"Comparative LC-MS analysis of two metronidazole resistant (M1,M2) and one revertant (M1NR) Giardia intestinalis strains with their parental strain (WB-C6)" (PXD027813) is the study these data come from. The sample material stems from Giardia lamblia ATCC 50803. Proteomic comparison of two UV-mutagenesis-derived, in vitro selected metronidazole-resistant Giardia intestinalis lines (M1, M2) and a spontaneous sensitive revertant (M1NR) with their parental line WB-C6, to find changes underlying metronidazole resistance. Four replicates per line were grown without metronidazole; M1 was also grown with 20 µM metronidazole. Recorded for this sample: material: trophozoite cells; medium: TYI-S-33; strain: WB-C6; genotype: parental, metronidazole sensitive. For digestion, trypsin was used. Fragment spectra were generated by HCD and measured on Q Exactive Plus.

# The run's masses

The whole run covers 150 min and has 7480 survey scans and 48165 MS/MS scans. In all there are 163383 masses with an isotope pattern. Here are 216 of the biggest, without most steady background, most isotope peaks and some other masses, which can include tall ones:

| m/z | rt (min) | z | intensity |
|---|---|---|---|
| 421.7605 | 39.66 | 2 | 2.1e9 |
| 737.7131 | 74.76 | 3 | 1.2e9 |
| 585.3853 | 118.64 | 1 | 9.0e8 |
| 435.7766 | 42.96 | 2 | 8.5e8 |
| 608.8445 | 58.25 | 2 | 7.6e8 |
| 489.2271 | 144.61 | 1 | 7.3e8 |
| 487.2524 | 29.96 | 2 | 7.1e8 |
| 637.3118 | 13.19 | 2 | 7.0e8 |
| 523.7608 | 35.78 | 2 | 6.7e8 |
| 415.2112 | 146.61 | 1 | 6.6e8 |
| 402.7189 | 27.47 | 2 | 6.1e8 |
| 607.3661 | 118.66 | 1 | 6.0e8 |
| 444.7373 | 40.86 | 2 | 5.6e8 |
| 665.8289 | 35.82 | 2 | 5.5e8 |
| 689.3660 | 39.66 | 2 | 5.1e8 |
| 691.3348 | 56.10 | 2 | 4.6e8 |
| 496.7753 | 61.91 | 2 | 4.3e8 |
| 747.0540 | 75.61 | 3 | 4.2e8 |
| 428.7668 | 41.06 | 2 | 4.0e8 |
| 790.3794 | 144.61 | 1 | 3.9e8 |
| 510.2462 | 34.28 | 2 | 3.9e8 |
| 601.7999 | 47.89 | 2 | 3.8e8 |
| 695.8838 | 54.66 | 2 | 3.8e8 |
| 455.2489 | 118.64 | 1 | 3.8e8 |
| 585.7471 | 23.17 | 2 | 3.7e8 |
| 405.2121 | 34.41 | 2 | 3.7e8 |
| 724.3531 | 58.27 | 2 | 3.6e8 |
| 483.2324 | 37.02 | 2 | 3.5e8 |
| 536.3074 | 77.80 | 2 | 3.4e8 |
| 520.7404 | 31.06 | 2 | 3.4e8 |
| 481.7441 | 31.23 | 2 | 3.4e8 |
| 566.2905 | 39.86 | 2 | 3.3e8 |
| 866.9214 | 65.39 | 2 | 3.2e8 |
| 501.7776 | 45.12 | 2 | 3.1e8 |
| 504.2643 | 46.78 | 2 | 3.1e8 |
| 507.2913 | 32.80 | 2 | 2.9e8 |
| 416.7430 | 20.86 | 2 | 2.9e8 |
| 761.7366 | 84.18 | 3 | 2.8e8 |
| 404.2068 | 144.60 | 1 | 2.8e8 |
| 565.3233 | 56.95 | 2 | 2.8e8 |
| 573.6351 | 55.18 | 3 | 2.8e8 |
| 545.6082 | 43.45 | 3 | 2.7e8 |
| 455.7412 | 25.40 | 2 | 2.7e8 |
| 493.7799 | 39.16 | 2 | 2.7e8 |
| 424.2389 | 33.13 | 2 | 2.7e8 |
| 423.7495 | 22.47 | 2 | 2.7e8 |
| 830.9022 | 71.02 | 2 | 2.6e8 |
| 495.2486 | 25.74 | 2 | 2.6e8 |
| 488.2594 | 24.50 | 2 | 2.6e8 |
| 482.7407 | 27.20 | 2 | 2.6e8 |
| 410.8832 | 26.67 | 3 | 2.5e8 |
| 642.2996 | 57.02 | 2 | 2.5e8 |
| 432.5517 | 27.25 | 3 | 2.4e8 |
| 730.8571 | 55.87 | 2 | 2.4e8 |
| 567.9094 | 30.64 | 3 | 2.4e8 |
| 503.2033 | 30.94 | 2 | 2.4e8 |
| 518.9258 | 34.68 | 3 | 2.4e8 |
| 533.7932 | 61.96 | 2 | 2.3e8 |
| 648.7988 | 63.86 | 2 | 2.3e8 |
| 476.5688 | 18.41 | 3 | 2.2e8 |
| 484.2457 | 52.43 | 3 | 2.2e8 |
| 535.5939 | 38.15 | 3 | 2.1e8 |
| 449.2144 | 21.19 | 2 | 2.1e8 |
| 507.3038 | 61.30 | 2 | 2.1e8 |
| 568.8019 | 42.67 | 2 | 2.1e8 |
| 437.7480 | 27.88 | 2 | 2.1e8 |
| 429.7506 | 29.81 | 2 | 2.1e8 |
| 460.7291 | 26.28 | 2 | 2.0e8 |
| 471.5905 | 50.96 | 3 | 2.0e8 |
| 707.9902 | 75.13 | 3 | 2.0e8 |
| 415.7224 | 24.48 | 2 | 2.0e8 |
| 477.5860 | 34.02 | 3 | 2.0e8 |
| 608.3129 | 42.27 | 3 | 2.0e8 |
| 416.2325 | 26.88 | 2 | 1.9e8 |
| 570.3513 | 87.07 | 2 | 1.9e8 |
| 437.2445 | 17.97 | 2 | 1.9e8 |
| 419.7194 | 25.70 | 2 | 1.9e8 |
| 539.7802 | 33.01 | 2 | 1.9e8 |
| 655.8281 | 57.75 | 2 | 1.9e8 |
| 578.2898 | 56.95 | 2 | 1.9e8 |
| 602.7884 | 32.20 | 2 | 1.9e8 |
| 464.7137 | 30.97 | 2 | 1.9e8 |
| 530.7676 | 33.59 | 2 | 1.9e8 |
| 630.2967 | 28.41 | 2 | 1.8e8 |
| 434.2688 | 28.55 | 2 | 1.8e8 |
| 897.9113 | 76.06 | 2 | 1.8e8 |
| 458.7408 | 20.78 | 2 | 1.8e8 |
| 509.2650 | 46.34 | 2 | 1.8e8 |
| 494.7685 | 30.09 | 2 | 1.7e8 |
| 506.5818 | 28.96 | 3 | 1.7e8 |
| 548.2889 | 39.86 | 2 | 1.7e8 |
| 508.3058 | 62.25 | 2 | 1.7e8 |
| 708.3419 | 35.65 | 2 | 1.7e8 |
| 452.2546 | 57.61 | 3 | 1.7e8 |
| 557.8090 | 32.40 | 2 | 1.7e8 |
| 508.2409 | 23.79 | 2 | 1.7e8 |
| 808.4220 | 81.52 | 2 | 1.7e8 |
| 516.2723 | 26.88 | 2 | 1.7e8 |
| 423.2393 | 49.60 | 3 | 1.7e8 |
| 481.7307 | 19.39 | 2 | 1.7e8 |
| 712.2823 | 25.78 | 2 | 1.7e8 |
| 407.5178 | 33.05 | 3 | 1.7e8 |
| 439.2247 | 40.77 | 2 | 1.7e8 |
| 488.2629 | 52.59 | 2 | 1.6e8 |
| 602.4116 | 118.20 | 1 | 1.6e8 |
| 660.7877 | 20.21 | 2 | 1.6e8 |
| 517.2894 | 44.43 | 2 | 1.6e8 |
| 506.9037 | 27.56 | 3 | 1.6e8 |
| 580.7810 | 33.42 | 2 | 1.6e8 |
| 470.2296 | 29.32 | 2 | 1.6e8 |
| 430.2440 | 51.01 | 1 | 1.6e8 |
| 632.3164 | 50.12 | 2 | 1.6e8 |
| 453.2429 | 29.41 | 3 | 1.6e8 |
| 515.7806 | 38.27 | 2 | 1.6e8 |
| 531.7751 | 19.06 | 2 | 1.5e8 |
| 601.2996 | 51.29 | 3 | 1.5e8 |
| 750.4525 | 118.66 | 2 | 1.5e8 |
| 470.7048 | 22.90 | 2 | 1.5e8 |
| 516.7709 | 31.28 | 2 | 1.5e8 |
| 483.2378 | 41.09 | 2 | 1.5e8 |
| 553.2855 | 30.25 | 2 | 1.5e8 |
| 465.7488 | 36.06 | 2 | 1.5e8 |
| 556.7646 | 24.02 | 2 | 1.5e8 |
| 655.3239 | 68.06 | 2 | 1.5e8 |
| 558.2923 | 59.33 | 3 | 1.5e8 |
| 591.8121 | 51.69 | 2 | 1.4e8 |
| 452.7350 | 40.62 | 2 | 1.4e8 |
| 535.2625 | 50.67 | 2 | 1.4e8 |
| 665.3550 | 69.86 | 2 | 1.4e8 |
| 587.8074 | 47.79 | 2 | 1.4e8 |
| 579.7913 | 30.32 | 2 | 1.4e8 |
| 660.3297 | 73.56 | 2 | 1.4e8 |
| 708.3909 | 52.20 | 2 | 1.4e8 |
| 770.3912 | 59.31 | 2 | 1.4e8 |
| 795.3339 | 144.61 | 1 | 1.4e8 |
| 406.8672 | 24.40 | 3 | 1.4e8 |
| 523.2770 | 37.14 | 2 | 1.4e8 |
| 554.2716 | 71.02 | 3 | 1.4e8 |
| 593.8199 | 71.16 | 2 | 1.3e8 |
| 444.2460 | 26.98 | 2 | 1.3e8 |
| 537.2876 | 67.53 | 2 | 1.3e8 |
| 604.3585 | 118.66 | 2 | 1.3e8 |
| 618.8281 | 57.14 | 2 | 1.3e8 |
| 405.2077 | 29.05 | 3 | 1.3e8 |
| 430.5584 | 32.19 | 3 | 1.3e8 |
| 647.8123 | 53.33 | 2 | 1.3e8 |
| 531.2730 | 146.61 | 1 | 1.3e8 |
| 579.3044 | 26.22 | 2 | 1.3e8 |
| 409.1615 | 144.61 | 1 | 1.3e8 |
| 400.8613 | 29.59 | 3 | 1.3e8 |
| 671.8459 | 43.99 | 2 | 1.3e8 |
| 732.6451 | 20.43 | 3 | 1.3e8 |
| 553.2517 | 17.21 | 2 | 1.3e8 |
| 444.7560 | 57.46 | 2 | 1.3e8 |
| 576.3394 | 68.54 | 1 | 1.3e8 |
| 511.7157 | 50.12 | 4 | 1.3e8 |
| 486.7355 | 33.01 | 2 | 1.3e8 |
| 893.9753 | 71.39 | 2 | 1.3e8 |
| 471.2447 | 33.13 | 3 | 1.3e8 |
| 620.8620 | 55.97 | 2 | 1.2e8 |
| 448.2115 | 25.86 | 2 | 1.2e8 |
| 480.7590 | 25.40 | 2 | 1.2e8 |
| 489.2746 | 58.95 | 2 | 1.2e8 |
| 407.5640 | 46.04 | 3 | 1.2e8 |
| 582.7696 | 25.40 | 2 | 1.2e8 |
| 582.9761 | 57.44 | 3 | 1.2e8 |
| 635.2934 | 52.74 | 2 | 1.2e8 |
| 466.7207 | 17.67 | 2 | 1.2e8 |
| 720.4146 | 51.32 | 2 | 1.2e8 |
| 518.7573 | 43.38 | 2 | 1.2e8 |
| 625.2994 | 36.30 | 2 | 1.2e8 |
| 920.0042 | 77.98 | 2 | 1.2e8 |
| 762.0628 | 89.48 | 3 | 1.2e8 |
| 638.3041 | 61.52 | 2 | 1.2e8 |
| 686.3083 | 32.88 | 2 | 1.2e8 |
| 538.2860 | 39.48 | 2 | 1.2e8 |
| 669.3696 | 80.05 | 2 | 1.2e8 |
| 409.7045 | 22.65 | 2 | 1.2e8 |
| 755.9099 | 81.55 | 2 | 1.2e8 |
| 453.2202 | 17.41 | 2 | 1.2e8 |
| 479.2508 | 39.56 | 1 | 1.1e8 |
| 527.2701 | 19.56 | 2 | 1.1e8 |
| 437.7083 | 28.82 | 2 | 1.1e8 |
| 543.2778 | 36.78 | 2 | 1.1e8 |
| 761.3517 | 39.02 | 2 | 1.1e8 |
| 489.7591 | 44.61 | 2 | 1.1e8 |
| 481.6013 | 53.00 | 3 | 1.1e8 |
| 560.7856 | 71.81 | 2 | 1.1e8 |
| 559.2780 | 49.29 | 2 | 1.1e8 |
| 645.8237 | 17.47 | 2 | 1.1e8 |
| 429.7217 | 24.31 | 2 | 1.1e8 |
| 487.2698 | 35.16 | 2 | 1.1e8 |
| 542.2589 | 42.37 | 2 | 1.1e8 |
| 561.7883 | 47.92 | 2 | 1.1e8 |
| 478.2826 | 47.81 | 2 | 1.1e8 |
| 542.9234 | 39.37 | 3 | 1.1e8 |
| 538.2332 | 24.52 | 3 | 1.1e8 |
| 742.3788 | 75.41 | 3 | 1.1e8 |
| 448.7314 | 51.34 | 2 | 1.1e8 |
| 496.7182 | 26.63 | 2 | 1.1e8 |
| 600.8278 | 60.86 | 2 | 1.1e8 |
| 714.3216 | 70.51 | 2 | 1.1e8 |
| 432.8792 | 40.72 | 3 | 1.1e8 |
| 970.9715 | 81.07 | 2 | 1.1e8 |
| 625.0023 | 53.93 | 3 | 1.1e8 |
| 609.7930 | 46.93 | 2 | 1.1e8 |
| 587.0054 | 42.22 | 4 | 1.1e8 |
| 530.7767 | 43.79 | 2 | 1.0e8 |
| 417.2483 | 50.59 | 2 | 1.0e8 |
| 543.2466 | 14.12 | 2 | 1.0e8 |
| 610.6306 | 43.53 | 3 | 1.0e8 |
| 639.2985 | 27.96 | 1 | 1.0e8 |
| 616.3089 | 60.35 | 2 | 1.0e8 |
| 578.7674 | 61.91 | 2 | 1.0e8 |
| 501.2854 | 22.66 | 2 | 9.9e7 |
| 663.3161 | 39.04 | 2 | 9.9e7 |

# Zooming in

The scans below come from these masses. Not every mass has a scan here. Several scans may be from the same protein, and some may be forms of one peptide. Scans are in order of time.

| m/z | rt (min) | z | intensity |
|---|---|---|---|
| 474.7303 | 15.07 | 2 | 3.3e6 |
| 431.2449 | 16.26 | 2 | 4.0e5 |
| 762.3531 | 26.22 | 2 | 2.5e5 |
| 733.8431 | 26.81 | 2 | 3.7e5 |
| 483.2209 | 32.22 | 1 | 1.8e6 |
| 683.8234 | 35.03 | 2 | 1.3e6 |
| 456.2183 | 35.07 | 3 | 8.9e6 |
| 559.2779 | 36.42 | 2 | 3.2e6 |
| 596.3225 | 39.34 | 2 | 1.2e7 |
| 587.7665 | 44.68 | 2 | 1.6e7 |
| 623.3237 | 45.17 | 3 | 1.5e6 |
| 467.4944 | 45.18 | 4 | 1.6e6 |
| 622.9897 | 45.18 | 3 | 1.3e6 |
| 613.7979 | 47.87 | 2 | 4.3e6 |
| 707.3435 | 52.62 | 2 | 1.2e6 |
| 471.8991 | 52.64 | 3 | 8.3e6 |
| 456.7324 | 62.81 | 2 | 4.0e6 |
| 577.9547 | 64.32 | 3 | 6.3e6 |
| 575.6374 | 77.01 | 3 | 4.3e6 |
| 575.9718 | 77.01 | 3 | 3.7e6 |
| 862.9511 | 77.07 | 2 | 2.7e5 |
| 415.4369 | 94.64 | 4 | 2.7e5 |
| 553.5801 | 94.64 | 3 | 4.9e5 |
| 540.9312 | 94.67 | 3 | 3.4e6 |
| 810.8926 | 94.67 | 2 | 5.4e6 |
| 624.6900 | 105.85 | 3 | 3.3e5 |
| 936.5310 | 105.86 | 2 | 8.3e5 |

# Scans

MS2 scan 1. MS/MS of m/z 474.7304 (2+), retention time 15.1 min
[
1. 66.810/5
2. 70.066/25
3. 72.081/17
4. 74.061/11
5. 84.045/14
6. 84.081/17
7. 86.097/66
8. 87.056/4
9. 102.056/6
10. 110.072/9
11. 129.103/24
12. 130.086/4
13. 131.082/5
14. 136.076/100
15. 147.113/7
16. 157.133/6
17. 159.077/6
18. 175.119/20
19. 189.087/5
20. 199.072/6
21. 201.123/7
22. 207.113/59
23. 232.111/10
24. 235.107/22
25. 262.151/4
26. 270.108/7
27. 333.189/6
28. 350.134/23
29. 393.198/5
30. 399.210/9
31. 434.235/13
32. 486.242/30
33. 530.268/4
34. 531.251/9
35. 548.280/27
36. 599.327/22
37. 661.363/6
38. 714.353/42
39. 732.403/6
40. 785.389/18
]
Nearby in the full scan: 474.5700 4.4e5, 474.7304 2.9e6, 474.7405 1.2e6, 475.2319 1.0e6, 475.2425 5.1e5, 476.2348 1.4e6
Putative peptide: YADLSSHR
Confidence: 99%
Also possible: n/a
Protein: arginine--tRNA ligase (GL50803_0010521, A8B9N2)
Fragment matches: y1 = 175.119; y3 = 399.210; y4 = 486.242; y5 = 599.327; y6 = 714.353; y7 = 785.389; y7++ = 393.198; b2 = 235.107; b3 = 350.134; a2 = 207.113; int LS = 201.123; immonium L/I = 86.097; immonium H = 110.072; immonium Y = 136.076

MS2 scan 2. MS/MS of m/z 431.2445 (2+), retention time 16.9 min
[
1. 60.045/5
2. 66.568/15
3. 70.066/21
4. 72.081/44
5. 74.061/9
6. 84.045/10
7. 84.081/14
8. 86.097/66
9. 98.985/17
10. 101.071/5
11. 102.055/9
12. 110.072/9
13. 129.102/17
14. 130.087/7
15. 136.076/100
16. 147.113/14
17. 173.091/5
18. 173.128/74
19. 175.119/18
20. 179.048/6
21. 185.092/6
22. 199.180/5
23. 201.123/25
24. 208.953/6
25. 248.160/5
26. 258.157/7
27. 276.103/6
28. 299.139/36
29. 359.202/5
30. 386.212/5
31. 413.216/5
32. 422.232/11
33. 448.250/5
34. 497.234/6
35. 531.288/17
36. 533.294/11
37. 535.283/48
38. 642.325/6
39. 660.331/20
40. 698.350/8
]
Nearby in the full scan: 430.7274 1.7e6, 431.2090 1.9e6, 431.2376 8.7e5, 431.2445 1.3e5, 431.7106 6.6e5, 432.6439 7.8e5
Putative peptide: TRAGETVK
Confidence: 70%
Also possible: n/a
Protein: arginine--tRNA ligase (GL50803_0010521, A8B9N2), if the peptide is right
Fragment matches: y1 = 147.113; y5 = 533.294; b2 = 258.157; b4 = 386.212; y1-H2O = 129.102; y1-NH3 = 130.087; b7-NH3 = 698.350; a1 = 74.061; prec-H2O++ = 422.232; immonium V = 72.081; immonium E-H2O = 84.045; immonium K-NH3 = 84.081; immonium E = 102.055

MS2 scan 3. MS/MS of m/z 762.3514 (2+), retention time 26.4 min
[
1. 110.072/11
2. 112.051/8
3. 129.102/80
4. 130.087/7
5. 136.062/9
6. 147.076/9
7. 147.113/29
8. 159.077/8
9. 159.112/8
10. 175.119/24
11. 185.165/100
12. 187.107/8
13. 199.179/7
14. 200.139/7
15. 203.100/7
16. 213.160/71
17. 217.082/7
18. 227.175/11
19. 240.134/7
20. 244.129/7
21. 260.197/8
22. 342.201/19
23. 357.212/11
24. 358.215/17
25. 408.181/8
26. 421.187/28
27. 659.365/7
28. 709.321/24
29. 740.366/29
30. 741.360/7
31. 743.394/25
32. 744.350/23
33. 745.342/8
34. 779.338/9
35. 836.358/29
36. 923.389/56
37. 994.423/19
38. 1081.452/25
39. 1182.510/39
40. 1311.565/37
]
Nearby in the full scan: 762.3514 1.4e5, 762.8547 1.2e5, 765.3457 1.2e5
Putative peptide: VIETSASGD[Carbamidomethyl]SVC[Carbamidomethyl]NK
Confidence: 70%
Also possible: n/a
Protein: arginine--tRNA ligase (GL50803_0010521, A8B9N2), if the peptide is right
Fragment matches: y1 = 147.113; y3 = 421.187; y6 = 779.338; y7 = 836.358; y8 = 923.389; y9 = 994.423; y10 = 1081.452; y11 = 1182.510; y12 = 1311.565; b2 = 213.160; b3 = 342.201; y1-H2O = 129.102; y1-NH3 = 130.087; y2-NH3 = 244.129; a2 = 185.165; int SA = 159.077; int SV-CO = 159.112; int SV = 187.107

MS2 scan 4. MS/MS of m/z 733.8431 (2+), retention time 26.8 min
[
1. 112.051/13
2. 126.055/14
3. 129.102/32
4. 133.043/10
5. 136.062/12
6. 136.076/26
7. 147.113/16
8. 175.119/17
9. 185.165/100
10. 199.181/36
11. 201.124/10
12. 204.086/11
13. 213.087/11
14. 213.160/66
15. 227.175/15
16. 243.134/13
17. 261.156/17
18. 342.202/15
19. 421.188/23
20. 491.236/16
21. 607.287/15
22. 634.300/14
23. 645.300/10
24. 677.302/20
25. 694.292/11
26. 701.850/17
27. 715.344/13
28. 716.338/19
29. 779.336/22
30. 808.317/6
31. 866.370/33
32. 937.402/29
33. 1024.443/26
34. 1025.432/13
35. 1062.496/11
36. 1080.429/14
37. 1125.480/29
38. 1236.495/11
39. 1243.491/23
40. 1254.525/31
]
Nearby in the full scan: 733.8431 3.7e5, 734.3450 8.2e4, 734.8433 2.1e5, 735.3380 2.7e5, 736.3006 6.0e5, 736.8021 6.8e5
Putative peptide: VIETSASGDSVC[Carbamidomethyl]NK
Confidence: 99%
Also possible: n/a
Protein: arginine--tRNA ligase (GL50803_0010521, A8B9N2)
Fragment matches: y1 = 147.113; y2 = 261.156; y3 = 421.188; y5 = 607.287; y7 = 779.336; y8 = 866.370; y9 = 937.402; y10 = 1024.443; y11 = 1125.480; y12 = 1254.525; b2 = 213.160; b3 = 342.202; y1-H2O = 129.102; a2 = 185.165; int IE = 243.134; immonium C(cam) = 133.043

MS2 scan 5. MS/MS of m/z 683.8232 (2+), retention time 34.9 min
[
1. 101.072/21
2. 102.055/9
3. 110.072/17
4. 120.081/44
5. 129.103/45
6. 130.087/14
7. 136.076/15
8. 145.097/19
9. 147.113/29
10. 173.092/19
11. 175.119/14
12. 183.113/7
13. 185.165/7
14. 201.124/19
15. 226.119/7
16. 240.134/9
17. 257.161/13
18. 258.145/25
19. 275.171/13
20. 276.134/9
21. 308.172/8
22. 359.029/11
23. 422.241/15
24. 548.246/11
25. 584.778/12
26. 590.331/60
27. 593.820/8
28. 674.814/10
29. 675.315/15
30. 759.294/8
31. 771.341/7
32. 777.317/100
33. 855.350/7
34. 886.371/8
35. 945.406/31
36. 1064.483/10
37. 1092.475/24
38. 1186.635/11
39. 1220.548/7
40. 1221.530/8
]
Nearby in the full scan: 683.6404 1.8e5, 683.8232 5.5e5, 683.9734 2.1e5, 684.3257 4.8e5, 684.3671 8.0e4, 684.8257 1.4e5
Putative peptide: ERFDNDPAFQK
Confidence: 99%
Also possible: n/a
Protein: arginine--tRNA ligase (GL50803_0010521, A8B9N2)
Fragment matches: y1 = 147.113; y2 = 275.171; y3 = 422.241; y5 = 590.331; b4 = 548.246; b6 = 777.317; b8 = 945.406; b9 = 1092.475; y1-H2O = 129.103; y1-NH3 = 130.087; y2-H2O = 257.161; y2-NH3 = 258.145; a1 = 102.055; a9 = 1064.483; prec-H2O++ = 674.814; prec-NH3++ = 675.315; int FQ = 276.134; immonium Q = 101.072; immonium F = 120.081

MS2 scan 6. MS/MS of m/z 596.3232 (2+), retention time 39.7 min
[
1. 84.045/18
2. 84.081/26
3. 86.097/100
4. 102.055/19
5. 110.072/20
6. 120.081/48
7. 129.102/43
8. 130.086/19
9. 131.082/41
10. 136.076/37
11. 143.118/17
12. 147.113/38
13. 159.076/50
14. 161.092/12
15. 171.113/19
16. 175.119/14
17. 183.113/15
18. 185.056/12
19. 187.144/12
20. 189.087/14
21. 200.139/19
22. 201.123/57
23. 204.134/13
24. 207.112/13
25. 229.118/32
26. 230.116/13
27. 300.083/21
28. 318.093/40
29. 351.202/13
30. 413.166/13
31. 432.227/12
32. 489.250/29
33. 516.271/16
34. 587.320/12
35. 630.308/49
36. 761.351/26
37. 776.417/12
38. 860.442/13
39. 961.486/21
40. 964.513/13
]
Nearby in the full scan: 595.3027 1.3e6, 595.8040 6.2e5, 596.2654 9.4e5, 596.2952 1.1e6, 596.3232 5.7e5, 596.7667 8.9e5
Putative peptide: QVAEAVGYGAVK
Confidence: 40%
Also possible: ASGSITERRSK, probability 10%
Protein: arginine--tRNA ligase (GL50803_0010521, A8B9N2), if the peptide is right
Fragment matches (top candidate): y1 = 147.113; y10 = 964.513; y1-H2O = 129.102; y1-NH3 = 130.086; a2 = 200.139; prec-H2O++ = 587.320; immonium E-H2O = 84.045; immonium K-NH3 = 84.081; immonium E = 102.055; immonium Y = 136.076

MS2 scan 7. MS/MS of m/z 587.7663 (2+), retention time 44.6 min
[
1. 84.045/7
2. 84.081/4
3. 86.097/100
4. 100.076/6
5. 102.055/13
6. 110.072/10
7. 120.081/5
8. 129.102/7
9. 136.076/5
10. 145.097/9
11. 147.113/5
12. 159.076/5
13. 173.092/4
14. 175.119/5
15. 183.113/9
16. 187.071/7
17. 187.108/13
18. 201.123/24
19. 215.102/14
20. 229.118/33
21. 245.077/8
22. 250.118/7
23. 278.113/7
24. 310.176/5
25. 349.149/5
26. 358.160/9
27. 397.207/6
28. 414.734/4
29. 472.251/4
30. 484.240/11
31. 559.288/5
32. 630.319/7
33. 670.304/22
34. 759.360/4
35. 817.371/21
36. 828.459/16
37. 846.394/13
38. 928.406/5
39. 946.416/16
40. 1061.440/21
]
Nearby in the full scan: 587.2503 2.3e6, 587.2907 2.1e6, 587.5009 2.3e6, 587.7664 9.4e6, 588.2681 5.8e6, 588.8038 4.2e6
Putative peptide: IDEFGESSYK
Confidence: 99%
Also possible: n/a
Protein: arginine--tRNA ligase (GL50803_0010521, A8B9N2)
Fragment matches: y1 = 147.113; y2 = 310.176; y3 = 397.207; y4 = 484.240; y6 = 670.304; y7 = 817.371; y8 = 946.416; y9 = 1061.440; b2 = 229.118; b3 = 358.160; y1-H2O = 129.102; y8-H2O = 928.406; a2 = 201.123; int GE-CO = 159.076; int GE = 187.071; int DE = 245.077; immonium E-H2O = 84.045; immonium K-NH3 = 84.081; immonium L/I = 86.097; immonium E = 102.055; immonium F = 120.081; immonium Y = 136.076

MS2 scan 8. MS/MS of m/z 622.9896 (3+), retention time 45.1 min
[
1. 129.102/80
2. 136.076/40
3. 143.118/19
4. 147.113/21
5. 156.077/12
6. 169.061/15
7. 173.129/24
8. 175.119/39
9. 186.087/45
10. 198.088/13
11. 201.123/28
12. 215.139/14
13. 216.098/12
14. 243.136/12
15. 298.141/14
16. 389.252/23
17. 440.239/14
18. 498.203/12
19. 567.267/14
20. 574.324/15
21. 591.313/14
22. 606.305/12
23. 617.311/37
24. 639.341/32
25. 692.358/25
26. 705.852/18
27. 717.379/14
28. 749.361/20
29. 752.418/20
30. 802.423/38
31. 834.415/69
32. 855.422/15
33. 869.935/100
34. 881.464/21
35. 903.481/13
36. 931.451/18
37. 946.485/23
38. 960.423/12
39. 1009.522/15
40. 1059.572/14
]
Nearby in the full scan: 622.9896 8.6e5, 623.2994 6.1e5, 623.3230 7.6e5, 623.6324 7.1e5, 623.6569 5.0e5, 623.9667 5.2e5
Putative peptide: KAGIDREELYTSDTLR
Confidence: 99%
Also possible: n/a
Protein: arginine--tRNA ligase (GL50803_0010521, A8B9N2)
Fragment matches: y1 = 175.119; y3 = 389.252; y5 = 591.313; y6 = 692.358; y7 = 855.422; y12++ = 749.361; y14++ = 834.415; y15++ = 869.935; prec-NH3+++ = 617.311; int TL = 215.139; int EL = 243.136; immonium Y = 136.076

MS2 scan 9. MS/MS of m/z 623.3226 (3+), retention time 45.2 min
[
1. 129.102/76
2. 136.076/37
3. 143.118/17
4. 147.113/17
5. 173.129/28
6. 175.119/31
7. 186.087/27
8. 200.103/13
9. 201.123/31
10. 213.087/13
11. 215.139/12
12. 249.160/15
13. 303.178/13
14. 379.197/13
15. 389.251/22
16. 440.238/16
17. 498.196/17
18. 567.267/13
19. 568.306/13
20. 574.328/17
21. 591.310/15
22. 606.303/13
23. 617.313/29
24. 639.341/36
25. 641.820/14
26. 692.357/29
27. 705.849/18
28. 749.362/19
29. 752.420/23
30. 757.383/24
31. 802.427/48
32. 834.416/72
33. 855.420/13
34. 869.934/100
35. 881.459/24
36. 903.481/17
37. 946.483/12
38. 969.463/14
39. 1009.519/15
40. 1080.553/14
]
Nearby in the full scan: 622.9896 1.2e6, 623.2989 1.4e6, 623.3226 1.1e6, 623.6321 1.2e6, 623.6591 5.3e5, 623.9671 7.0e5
Putative peptide: KAGIDREELYTSDTLR at M+1
Confidence: 99%
Also possible: n/a
Protein: arginine--tRNA ligase (GL50803_0010521, A8B9N2)
Fragment matches: y1 = 175.119; y3 = 389.251; y5 = 591.310; y6 = 692.357; y7 = 855.420; y12++ = 749.362; y14++ = 834.416; y15++ = 869.934; prec-NH3+++ = 617.313; int TL = 215.139; immonium Y = 136.076

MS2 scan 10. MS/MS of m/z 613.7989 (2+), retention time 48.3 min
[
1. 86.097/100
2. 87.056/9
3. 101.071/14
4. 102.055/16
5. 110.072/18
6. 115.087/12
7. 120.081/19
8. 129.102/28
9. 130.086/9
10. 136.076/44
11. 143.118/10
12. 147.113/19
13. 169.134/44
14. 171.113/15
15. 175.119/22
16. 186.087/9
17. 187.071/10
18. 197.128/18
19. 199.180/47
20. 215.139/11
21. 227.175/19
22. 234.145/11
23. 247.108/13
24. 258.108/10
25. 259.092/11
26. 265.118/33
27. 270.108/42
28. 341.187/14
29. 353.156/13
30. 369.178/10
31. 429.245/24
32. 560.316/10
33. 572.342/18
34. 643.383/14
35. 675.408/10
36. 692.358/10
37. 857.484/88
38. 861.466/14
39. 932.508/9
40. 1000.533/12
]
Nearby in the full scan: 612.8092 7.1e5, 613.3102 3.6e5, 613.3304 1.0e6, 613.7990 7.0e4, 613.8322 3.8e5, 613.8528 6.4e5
Putative peptide: EELYTSDTLR
Confidence: 90%
Also possible: n/a
Protein: arginine--tRNA ligase (GL50803_0010521, A8B9N2)
Fragment matches: y1 = 175.119; y6 = 692.358; b2 = 259.092; a1 = 102.055; immonium L/I = 86.097; immonium Y = 136.076

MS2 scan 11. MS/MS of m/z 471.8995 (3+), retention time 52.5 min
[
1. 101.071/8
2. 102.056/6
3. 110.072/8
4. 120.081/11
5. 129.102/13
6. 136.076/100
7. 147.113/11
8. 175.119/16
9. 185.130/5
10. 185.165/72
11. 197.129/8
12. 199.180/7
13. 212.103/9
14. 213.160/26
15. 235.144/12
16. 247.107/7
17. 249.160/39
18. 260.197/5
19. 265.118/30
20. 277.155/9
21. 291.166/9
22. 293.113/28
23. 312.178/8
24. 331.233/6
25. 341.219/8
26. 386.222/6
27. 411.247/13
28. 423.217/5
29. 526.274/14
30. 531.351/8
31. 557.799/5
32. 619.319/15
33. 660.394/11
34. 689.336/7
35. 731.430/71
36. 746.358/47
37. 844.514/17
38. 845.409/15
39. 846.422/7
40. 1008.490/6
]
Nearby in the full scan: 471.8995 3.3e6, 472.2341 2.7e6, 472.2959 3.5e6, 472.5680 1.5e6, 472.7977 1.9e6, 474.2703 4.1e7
Putative peptide: LYEYVGYDVHR
Confidence: 99%
Also possible: n/a
Protein: arginine--tRNA ligase (GL50803_0010521, A8B9N2)
Fragment matches: y1 = 175.119; y2 = 312.178; y3 = 411.247; y4 = 526.274; y5 = 689.336; y6 = 746.358; y7++ = 423.217; y8 = 1008.490; b2 = 277.155; a2 = 249.160; immonium E = 102.056; immonium H = 110.072; immonium Y = 136.076

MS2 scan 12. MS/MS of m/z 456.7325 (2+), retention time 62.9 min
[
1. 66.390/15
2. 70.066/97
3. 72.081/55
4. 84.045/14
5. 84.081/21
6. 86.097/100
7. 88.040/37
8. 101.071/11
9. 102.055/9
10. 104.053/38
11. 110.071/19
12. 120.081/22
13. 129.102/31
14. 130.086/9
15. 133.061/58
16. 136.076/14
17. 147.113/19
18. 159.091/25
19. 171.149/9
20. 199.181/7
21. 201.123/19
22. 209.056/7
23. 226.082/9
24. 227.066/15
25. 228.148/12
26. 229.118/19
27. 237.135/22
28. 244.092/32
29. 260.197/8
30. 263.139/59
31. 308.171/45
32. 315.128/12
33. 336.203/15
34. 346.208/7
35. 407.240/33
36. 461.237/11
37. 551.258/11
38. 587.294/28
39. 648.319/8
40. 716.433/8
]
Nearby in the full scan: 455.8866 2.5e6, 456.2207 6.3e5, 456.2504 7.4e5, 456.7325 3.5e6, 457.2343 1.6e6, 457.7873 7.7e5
Putative peptide: DQAVHVPF
Confidence: 95%
Also possible: n/a
Protein: arginine--tRNA ligase (GL50803_0010521, A8B9N2)
Fragment matches: y2 = 263.139; b2 = 244.092; b3 = 315.128; b5 = 551.258; b2-H2O = 226.082; b2-NH3 = 227.066; a1 = 88.040; int AVH = 308.171; int VHV = 336.203; int AVHV = 407.240; immonium P = 70.066; immonium V = 72.081; immonium Q-NH3 = 84.045; immonium Q = 101.071; immonium H = 110.071; immonium F = 120.081

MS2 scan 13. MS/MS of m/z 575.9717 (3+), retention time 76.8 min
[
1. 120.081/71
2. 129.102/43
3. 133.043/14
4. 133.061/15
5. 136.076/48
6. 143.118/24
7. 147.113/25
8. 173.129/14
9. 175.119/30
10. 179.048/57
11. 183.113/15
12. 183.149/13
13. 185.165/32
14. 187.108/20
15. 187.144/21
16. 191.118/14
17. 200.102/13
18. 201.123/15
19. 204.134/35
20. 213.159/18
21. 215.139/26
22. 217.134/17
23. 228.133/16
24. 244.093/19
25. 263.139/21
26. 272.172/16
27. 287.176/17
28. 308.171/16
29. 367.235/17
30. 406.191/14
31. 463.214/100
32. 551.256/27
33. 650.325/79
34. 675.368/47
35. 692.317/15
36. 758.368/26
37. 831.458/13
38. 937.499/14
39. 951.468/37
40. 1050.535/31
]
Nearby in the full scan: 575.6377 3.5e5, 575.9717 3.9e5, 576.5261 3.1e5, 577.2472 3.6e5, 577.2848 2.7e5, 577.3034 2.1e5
Putative peptide: DQAVHVPFGVVLGSDGK at M+1
Confidence: 99%
Also possible: n/a
Protein: arginine--tRNA ligase (GL50803_0010521, A8B9N2)
Fragment matches: y1 = 147.113; y2 = 204.134; y4 = 406.191; y5 = 463.214; y7 = 675.368; y9 = 831.458; b2 = 244.093; b5 = 551.256; b6 = 650.325; b9 = 951.468; b10 = 1050.535; y1-H2O = 129.102; y2-NH3 = 187.108; int VL-CO = 185.165; int QA = 200.102; int VL = 213.159; int AVH = 308.171; immonium F = 120.081

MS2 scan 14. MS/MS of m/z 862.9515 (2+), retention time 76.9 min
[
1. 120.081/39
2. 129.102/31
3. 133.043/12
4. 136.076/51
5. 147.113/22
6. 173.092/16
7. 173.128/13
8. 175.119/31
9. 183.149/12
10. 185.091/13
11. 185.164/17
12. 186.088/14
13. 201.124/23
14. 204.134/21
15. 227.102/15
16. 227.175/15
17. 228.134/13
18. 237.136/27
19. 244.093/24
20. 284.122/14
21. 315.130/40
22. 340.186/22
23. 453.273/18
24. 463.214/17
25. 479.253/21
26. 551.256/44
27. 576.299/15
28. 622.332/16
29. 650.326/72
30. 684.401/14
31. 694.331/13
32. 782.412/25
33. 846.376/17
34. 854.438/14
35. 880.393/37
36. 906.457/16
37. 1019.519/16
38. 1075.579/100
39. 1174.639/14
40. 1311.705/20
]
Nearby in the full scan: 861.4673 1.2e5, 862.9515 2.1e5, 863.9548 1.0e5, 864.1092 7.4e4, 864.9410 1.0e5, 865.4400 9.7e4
Relative to scan 12, the neutral mass is about 812.44 Da heavier. Shared peaks include that scan's b2, b3 and b5. Moved by the same mass: scan 12's y2 to 1075.579 (y11 here).
Putative peptide: DQAVHVPFGVVLGSDGK
Confidence: 99%
Also possible: n/a
Protein: arginine--tRNA ligase (GL50803_0010521, A8B9N2)
Fragment matches: y1 = 147.113; y2 = 204.134; y5 = 463.214; y6 = 576.299; y11 = 1075.579; y12 = 1174.639; y13 = 1311.705; b2 = 244.093; b3 = 315.130; b5 = 551.256; b6 = 650.326; y1-H2O = 129.102; a6 = 622.332; prec-NH3++ = 854.438; int VH = 237.136; immonium F = 120.081

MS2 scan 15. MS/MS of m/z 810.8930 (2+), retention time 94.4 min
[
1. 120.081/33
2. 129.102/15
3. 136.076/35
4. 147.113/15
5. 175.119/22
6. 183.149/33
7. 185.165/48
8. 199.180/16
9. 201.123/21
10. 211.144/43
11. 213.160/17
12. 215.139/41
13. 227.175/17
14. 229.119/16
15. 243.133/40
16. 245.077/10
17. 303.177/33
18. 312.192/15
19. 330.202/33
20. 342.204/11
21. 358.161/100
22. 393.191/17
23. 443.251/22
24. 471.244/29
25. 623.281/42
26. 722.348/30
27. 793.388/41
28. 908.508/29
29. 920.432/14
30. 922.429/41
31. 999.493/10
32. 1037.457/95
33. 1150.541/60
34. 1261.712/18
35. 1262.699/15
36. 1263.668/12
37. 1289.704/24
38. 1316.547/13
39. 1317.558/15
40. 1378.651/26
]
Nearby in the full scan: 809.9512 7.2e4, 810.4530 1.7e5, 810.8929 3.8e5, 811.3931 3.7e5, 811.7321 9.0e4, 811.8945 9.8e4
Putative peptide: LEDLLDEAVTESMR
Confidence: 99%
Also possible: n/a
Protein: arginine--tRNA ligase (GL50803_0010521, A8B9N2)
Fragment matches: y1 = 175.119; y3 = 393.191; y5 = 623.281; y6 = 722.348; y7 = 793.388; y8 = 922.429; y9 = 1037.457; y10 = 1150.541; y12 = 1378.651; b2 = 243.133; b3 = 358.161; b4 = 471.244; a2 = 215.139; a4 = 443.251; int LL-CO = 199.180; int VT = 201.123; int LL = 227.175; int DL = 229.119; int ED = 245.077; int DLL = 342.204

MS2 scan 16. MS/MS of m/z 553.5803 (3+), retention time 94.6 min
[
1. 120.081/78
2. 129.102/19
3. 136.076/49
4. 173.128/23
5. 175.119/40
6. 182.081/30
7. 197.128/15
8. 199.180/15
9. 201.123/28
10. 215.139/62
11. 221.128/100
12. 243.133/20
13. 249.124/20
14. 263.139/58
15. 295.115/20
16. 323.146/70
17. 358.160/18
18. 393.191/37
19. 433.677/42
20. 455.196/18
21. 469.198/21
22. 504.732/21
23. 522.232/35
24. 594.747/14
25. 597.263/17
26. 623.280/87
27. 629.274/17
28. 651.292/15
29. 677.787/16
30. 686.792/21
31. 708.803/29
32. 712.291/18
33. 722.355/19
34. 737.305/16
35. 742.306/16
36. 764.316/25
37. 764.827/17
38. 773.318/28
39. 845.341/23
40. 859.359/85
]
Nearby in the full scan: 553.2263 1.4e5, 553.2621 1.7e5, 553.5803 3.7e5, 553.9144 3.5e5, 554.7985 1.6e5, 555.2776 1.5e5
Relative to scan 15, the neutral mass is about 37.95 Da heavier. The peaks in common include that scan's b2, b3, y1, y3, y5 and y6.
Putative peptide: LEDLLDEAVTESMR with a calcium ion in place of two protons (+37.947 Da) (unlocalised)
Confidence: 90%
Also possible: n/a
Protein: arginine--tRNA ligase (GL50803_0010521, A8B9N2)
Fragment matches: y1 = 175.119; y3 = 393.191; y4 = 522.232; y5 = 623.280; y6 = 722.355; y10++ = 594.747; y11++ = 651.292; y12++ = 708.803; y13++ = 773.318; b2 = 243.133; b3 = 358.160; b6 = 737.305; y13-H2O++ = 764.316; a2 = 215.139

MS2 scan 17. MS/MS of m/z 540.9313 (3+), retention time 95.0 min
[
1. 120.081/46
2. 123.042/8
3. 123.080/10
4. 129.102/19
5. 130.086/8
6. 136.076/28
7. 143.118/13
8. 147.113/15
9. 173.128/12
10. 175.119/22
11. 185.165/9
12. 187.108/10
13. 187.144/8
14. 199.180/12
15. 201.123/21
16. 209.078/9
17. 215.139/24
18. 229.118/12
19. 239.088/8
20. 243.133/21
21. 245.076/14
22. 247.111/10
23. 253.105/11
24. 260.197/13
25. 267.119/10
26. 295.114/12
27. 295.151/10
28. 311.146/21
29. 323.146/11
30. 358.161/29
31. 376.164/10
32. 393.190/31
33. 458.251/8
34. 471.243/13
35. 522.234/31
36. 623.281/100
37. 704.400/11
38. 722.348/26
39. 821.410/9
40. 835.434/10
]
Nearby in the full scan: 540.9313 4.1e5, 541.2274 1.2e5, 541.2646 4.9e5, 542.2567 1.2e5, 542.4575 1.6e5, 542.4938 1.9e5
Same neutral mass as scan 15, in a different charge state. The peaks in common include that scan's b2, b3, b4, y1, y3, y5 and y6.
Putative peptide: LEDLLDEAVTESMR
Confidence: 99%
Also possible: n/a
Protein: arginine--tRNA ligase (GL50803_0010521, A8B9N2)
Fragment matches: y1 = 175.119; y3 = 393.190; y4 = 522.234; y5 = 623.281; y6 = 722.348; b2 = 243.133; b3 = 358.161; b4 = 471.243; y3-NH3 = 376.164; y4-NH3++ = 253.105; a2 = 215.139; int VT-CO = 173.128; int VT = 201.123; int DL = 229.118; int ED = 245.076

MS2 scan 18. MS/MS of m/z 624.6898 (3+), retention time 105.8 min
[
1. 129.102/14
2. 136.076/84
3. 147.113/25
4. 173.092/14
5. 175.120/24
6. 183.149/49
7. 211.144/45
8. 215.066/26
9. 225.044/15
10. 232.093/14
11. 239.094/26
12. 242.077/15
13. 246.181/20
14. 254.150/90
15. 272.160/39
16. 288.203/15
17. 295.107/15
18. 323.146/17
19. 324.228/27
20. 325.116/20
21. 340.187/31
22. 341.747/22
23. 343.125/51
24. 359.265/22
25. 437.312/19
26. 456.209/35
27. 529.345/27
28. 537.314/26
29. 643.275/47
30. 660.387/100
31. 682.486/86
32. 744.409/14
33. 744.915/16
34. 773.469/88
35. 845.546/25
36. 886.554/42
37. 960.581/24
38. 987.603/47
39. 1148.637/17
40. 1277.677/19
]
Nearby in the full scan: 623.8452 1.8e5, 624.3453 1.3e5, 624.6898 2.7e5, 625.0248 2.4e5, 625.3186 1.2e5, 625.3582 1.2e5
Putative peptide: ATVIPIEGMDYPLIIVK
Confidence: 99%
Also possible: n/a
Protein: arginine--tRNA ligase (GL50803_0010521, A8B9N2)
Fragment matches: y1 = 147.113; y2 = 246.181; y3 = 359.265; y6 = 682.486; y6++ = 341.747; y7 = 845.546; y8 = 960.581; y10 = 1148.637; y11 = 1277.677; y13++ = 744.409; b2 = 173.092; b3 = 272.160; y1-H2O = 129.102; b3-H2O = 254.150; int IPI = 324.228; int PIE = 340.187; int PLII = 437.312; int PIEGMD = 643.275; immonium Y = 136.076; y13++ isotope = 744.915

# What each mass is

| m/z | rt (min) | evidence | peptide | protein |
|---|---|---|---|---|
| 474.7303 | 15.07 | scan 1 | YADLSSHR | arginine--tRNA ligase (A8B9N2) |
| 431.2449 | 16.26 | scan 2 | TRAGETVK (uncertain) | arginine--tRNA ligase (A8B9N2), if the peptide is right |
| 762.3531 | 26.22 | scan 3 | VIETSASGD[Carbamidomethyl]SVC[Carbamidomethyl]NK (uncertain) | arginine--tRNA ligase (A8B9N2), if the peptide is right |
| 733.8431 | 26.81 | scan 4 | VIETSASGDSVC[Carbamidomethyl]NK | arginine--tRNA ligase (A8B9N2) |
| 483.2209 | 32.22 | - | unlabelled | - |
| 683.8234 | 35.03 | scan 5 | ERFDNDPAFQK | arginine--tRNA ligase (A8B9N2) |
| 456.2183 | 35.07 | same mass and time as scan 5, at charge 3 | ERFDNDPAFQK | arginine--tRNA ligase (A8B9N2) |
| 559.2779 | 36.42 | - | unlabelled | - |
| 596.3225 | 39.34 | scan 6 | QVAEAVGYGAVK (only a guess) | arginine--tRNA ligase (A8B9N2), if the peptide is right |
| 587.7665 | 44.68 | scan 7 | IDEFGESSYK | arginine--tRNA ligase (A8B9N2) |
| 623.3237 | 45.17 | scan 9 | KAGIDREELYTSDTLR at M+1 | arginine--tRNA ligase (A8B9N2) |
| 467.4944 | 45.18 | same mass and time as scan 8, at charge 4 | KAGIDREELYTSDTLR | arginine--tRNA ligase (A8B9N2) |
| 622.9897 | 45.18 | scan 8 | KAGIDREELYTSDTLR | arginine--tRNA ligase (A8B9N2) |
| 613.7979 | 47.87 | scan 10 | EELYTSDTLR | arginine--tRNA ligase (A8B9N2) |
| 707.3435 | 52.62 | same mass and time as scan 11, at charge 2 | LYEYVGYDVHR | arginine--tRNA ligase (A8B9N2) |
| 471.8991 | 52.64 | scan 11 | LYEYVGYDVHR | arginine--tRNA ligase (A8B9N2) |
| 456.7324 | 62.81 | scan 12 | DQAVHVPF | arginine--tRNA ligase (A8B9N2) |
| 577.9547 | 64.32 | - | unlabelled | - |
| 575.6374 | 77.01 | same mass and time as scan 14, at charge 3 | DQAVHVPFGVVLGSDGK | arginine--tRNA ligase (A8B9N2) |
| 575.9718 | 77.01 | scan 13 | DQAVHVPFGVVLGSDGK at M+1 | arginine--tRNA ligase (A8B9N2) |
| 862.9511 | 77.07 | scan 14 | DQAVHVPFGVVLGSDGK | arginine--tRNA ligase (A8B9N2) |
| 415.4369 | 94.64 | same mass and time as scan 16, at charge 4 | LEDLLDEAVTESMR plus a calcium ion in place of two protons (+37.947 Da), site not determined | arginine--tRNA ligase (A8B9N2) |
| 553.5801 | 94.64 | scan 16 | LEDLLDEAVTESMR with a calcium ion in place of two protons (+37.947 Da) (unlocalised) | arginine--tRNA ligase (A8B9N2) |
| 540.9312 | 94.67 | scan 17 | LEDLLDEAVTESMR | arginine--tRNA ligase (A8B9N2) |
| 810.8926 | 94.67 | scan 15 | LEDLLDEAVTESMR | arginine--tRNA ligase (A8B9N2) |
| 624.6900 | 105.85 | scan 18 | ATVIPIEGMDYPLIIVK | arginine--tRNA ligase (A8B9N2) |
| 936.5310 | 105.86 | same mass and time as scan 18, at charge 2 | ATVIPIEGMDYPLIIVK | arginine--tRNA ligase (A8B9N2) |

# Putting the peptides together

- Scans 1, 4, 5, 7, 8, 9, 10, 11, 12, 13, 14, 15, 16, 17 and 18: 11 peptides of arginine--tRNA ligase (GL50803_0010521, A8B9N2). These scans cover residues 181-191, 243-253, 295-304, 326-342, 397-413, 425-438, 468-475, 510-525 and 580-593 of its 621 residues. Scans 2, 3 and 6 may belong here too.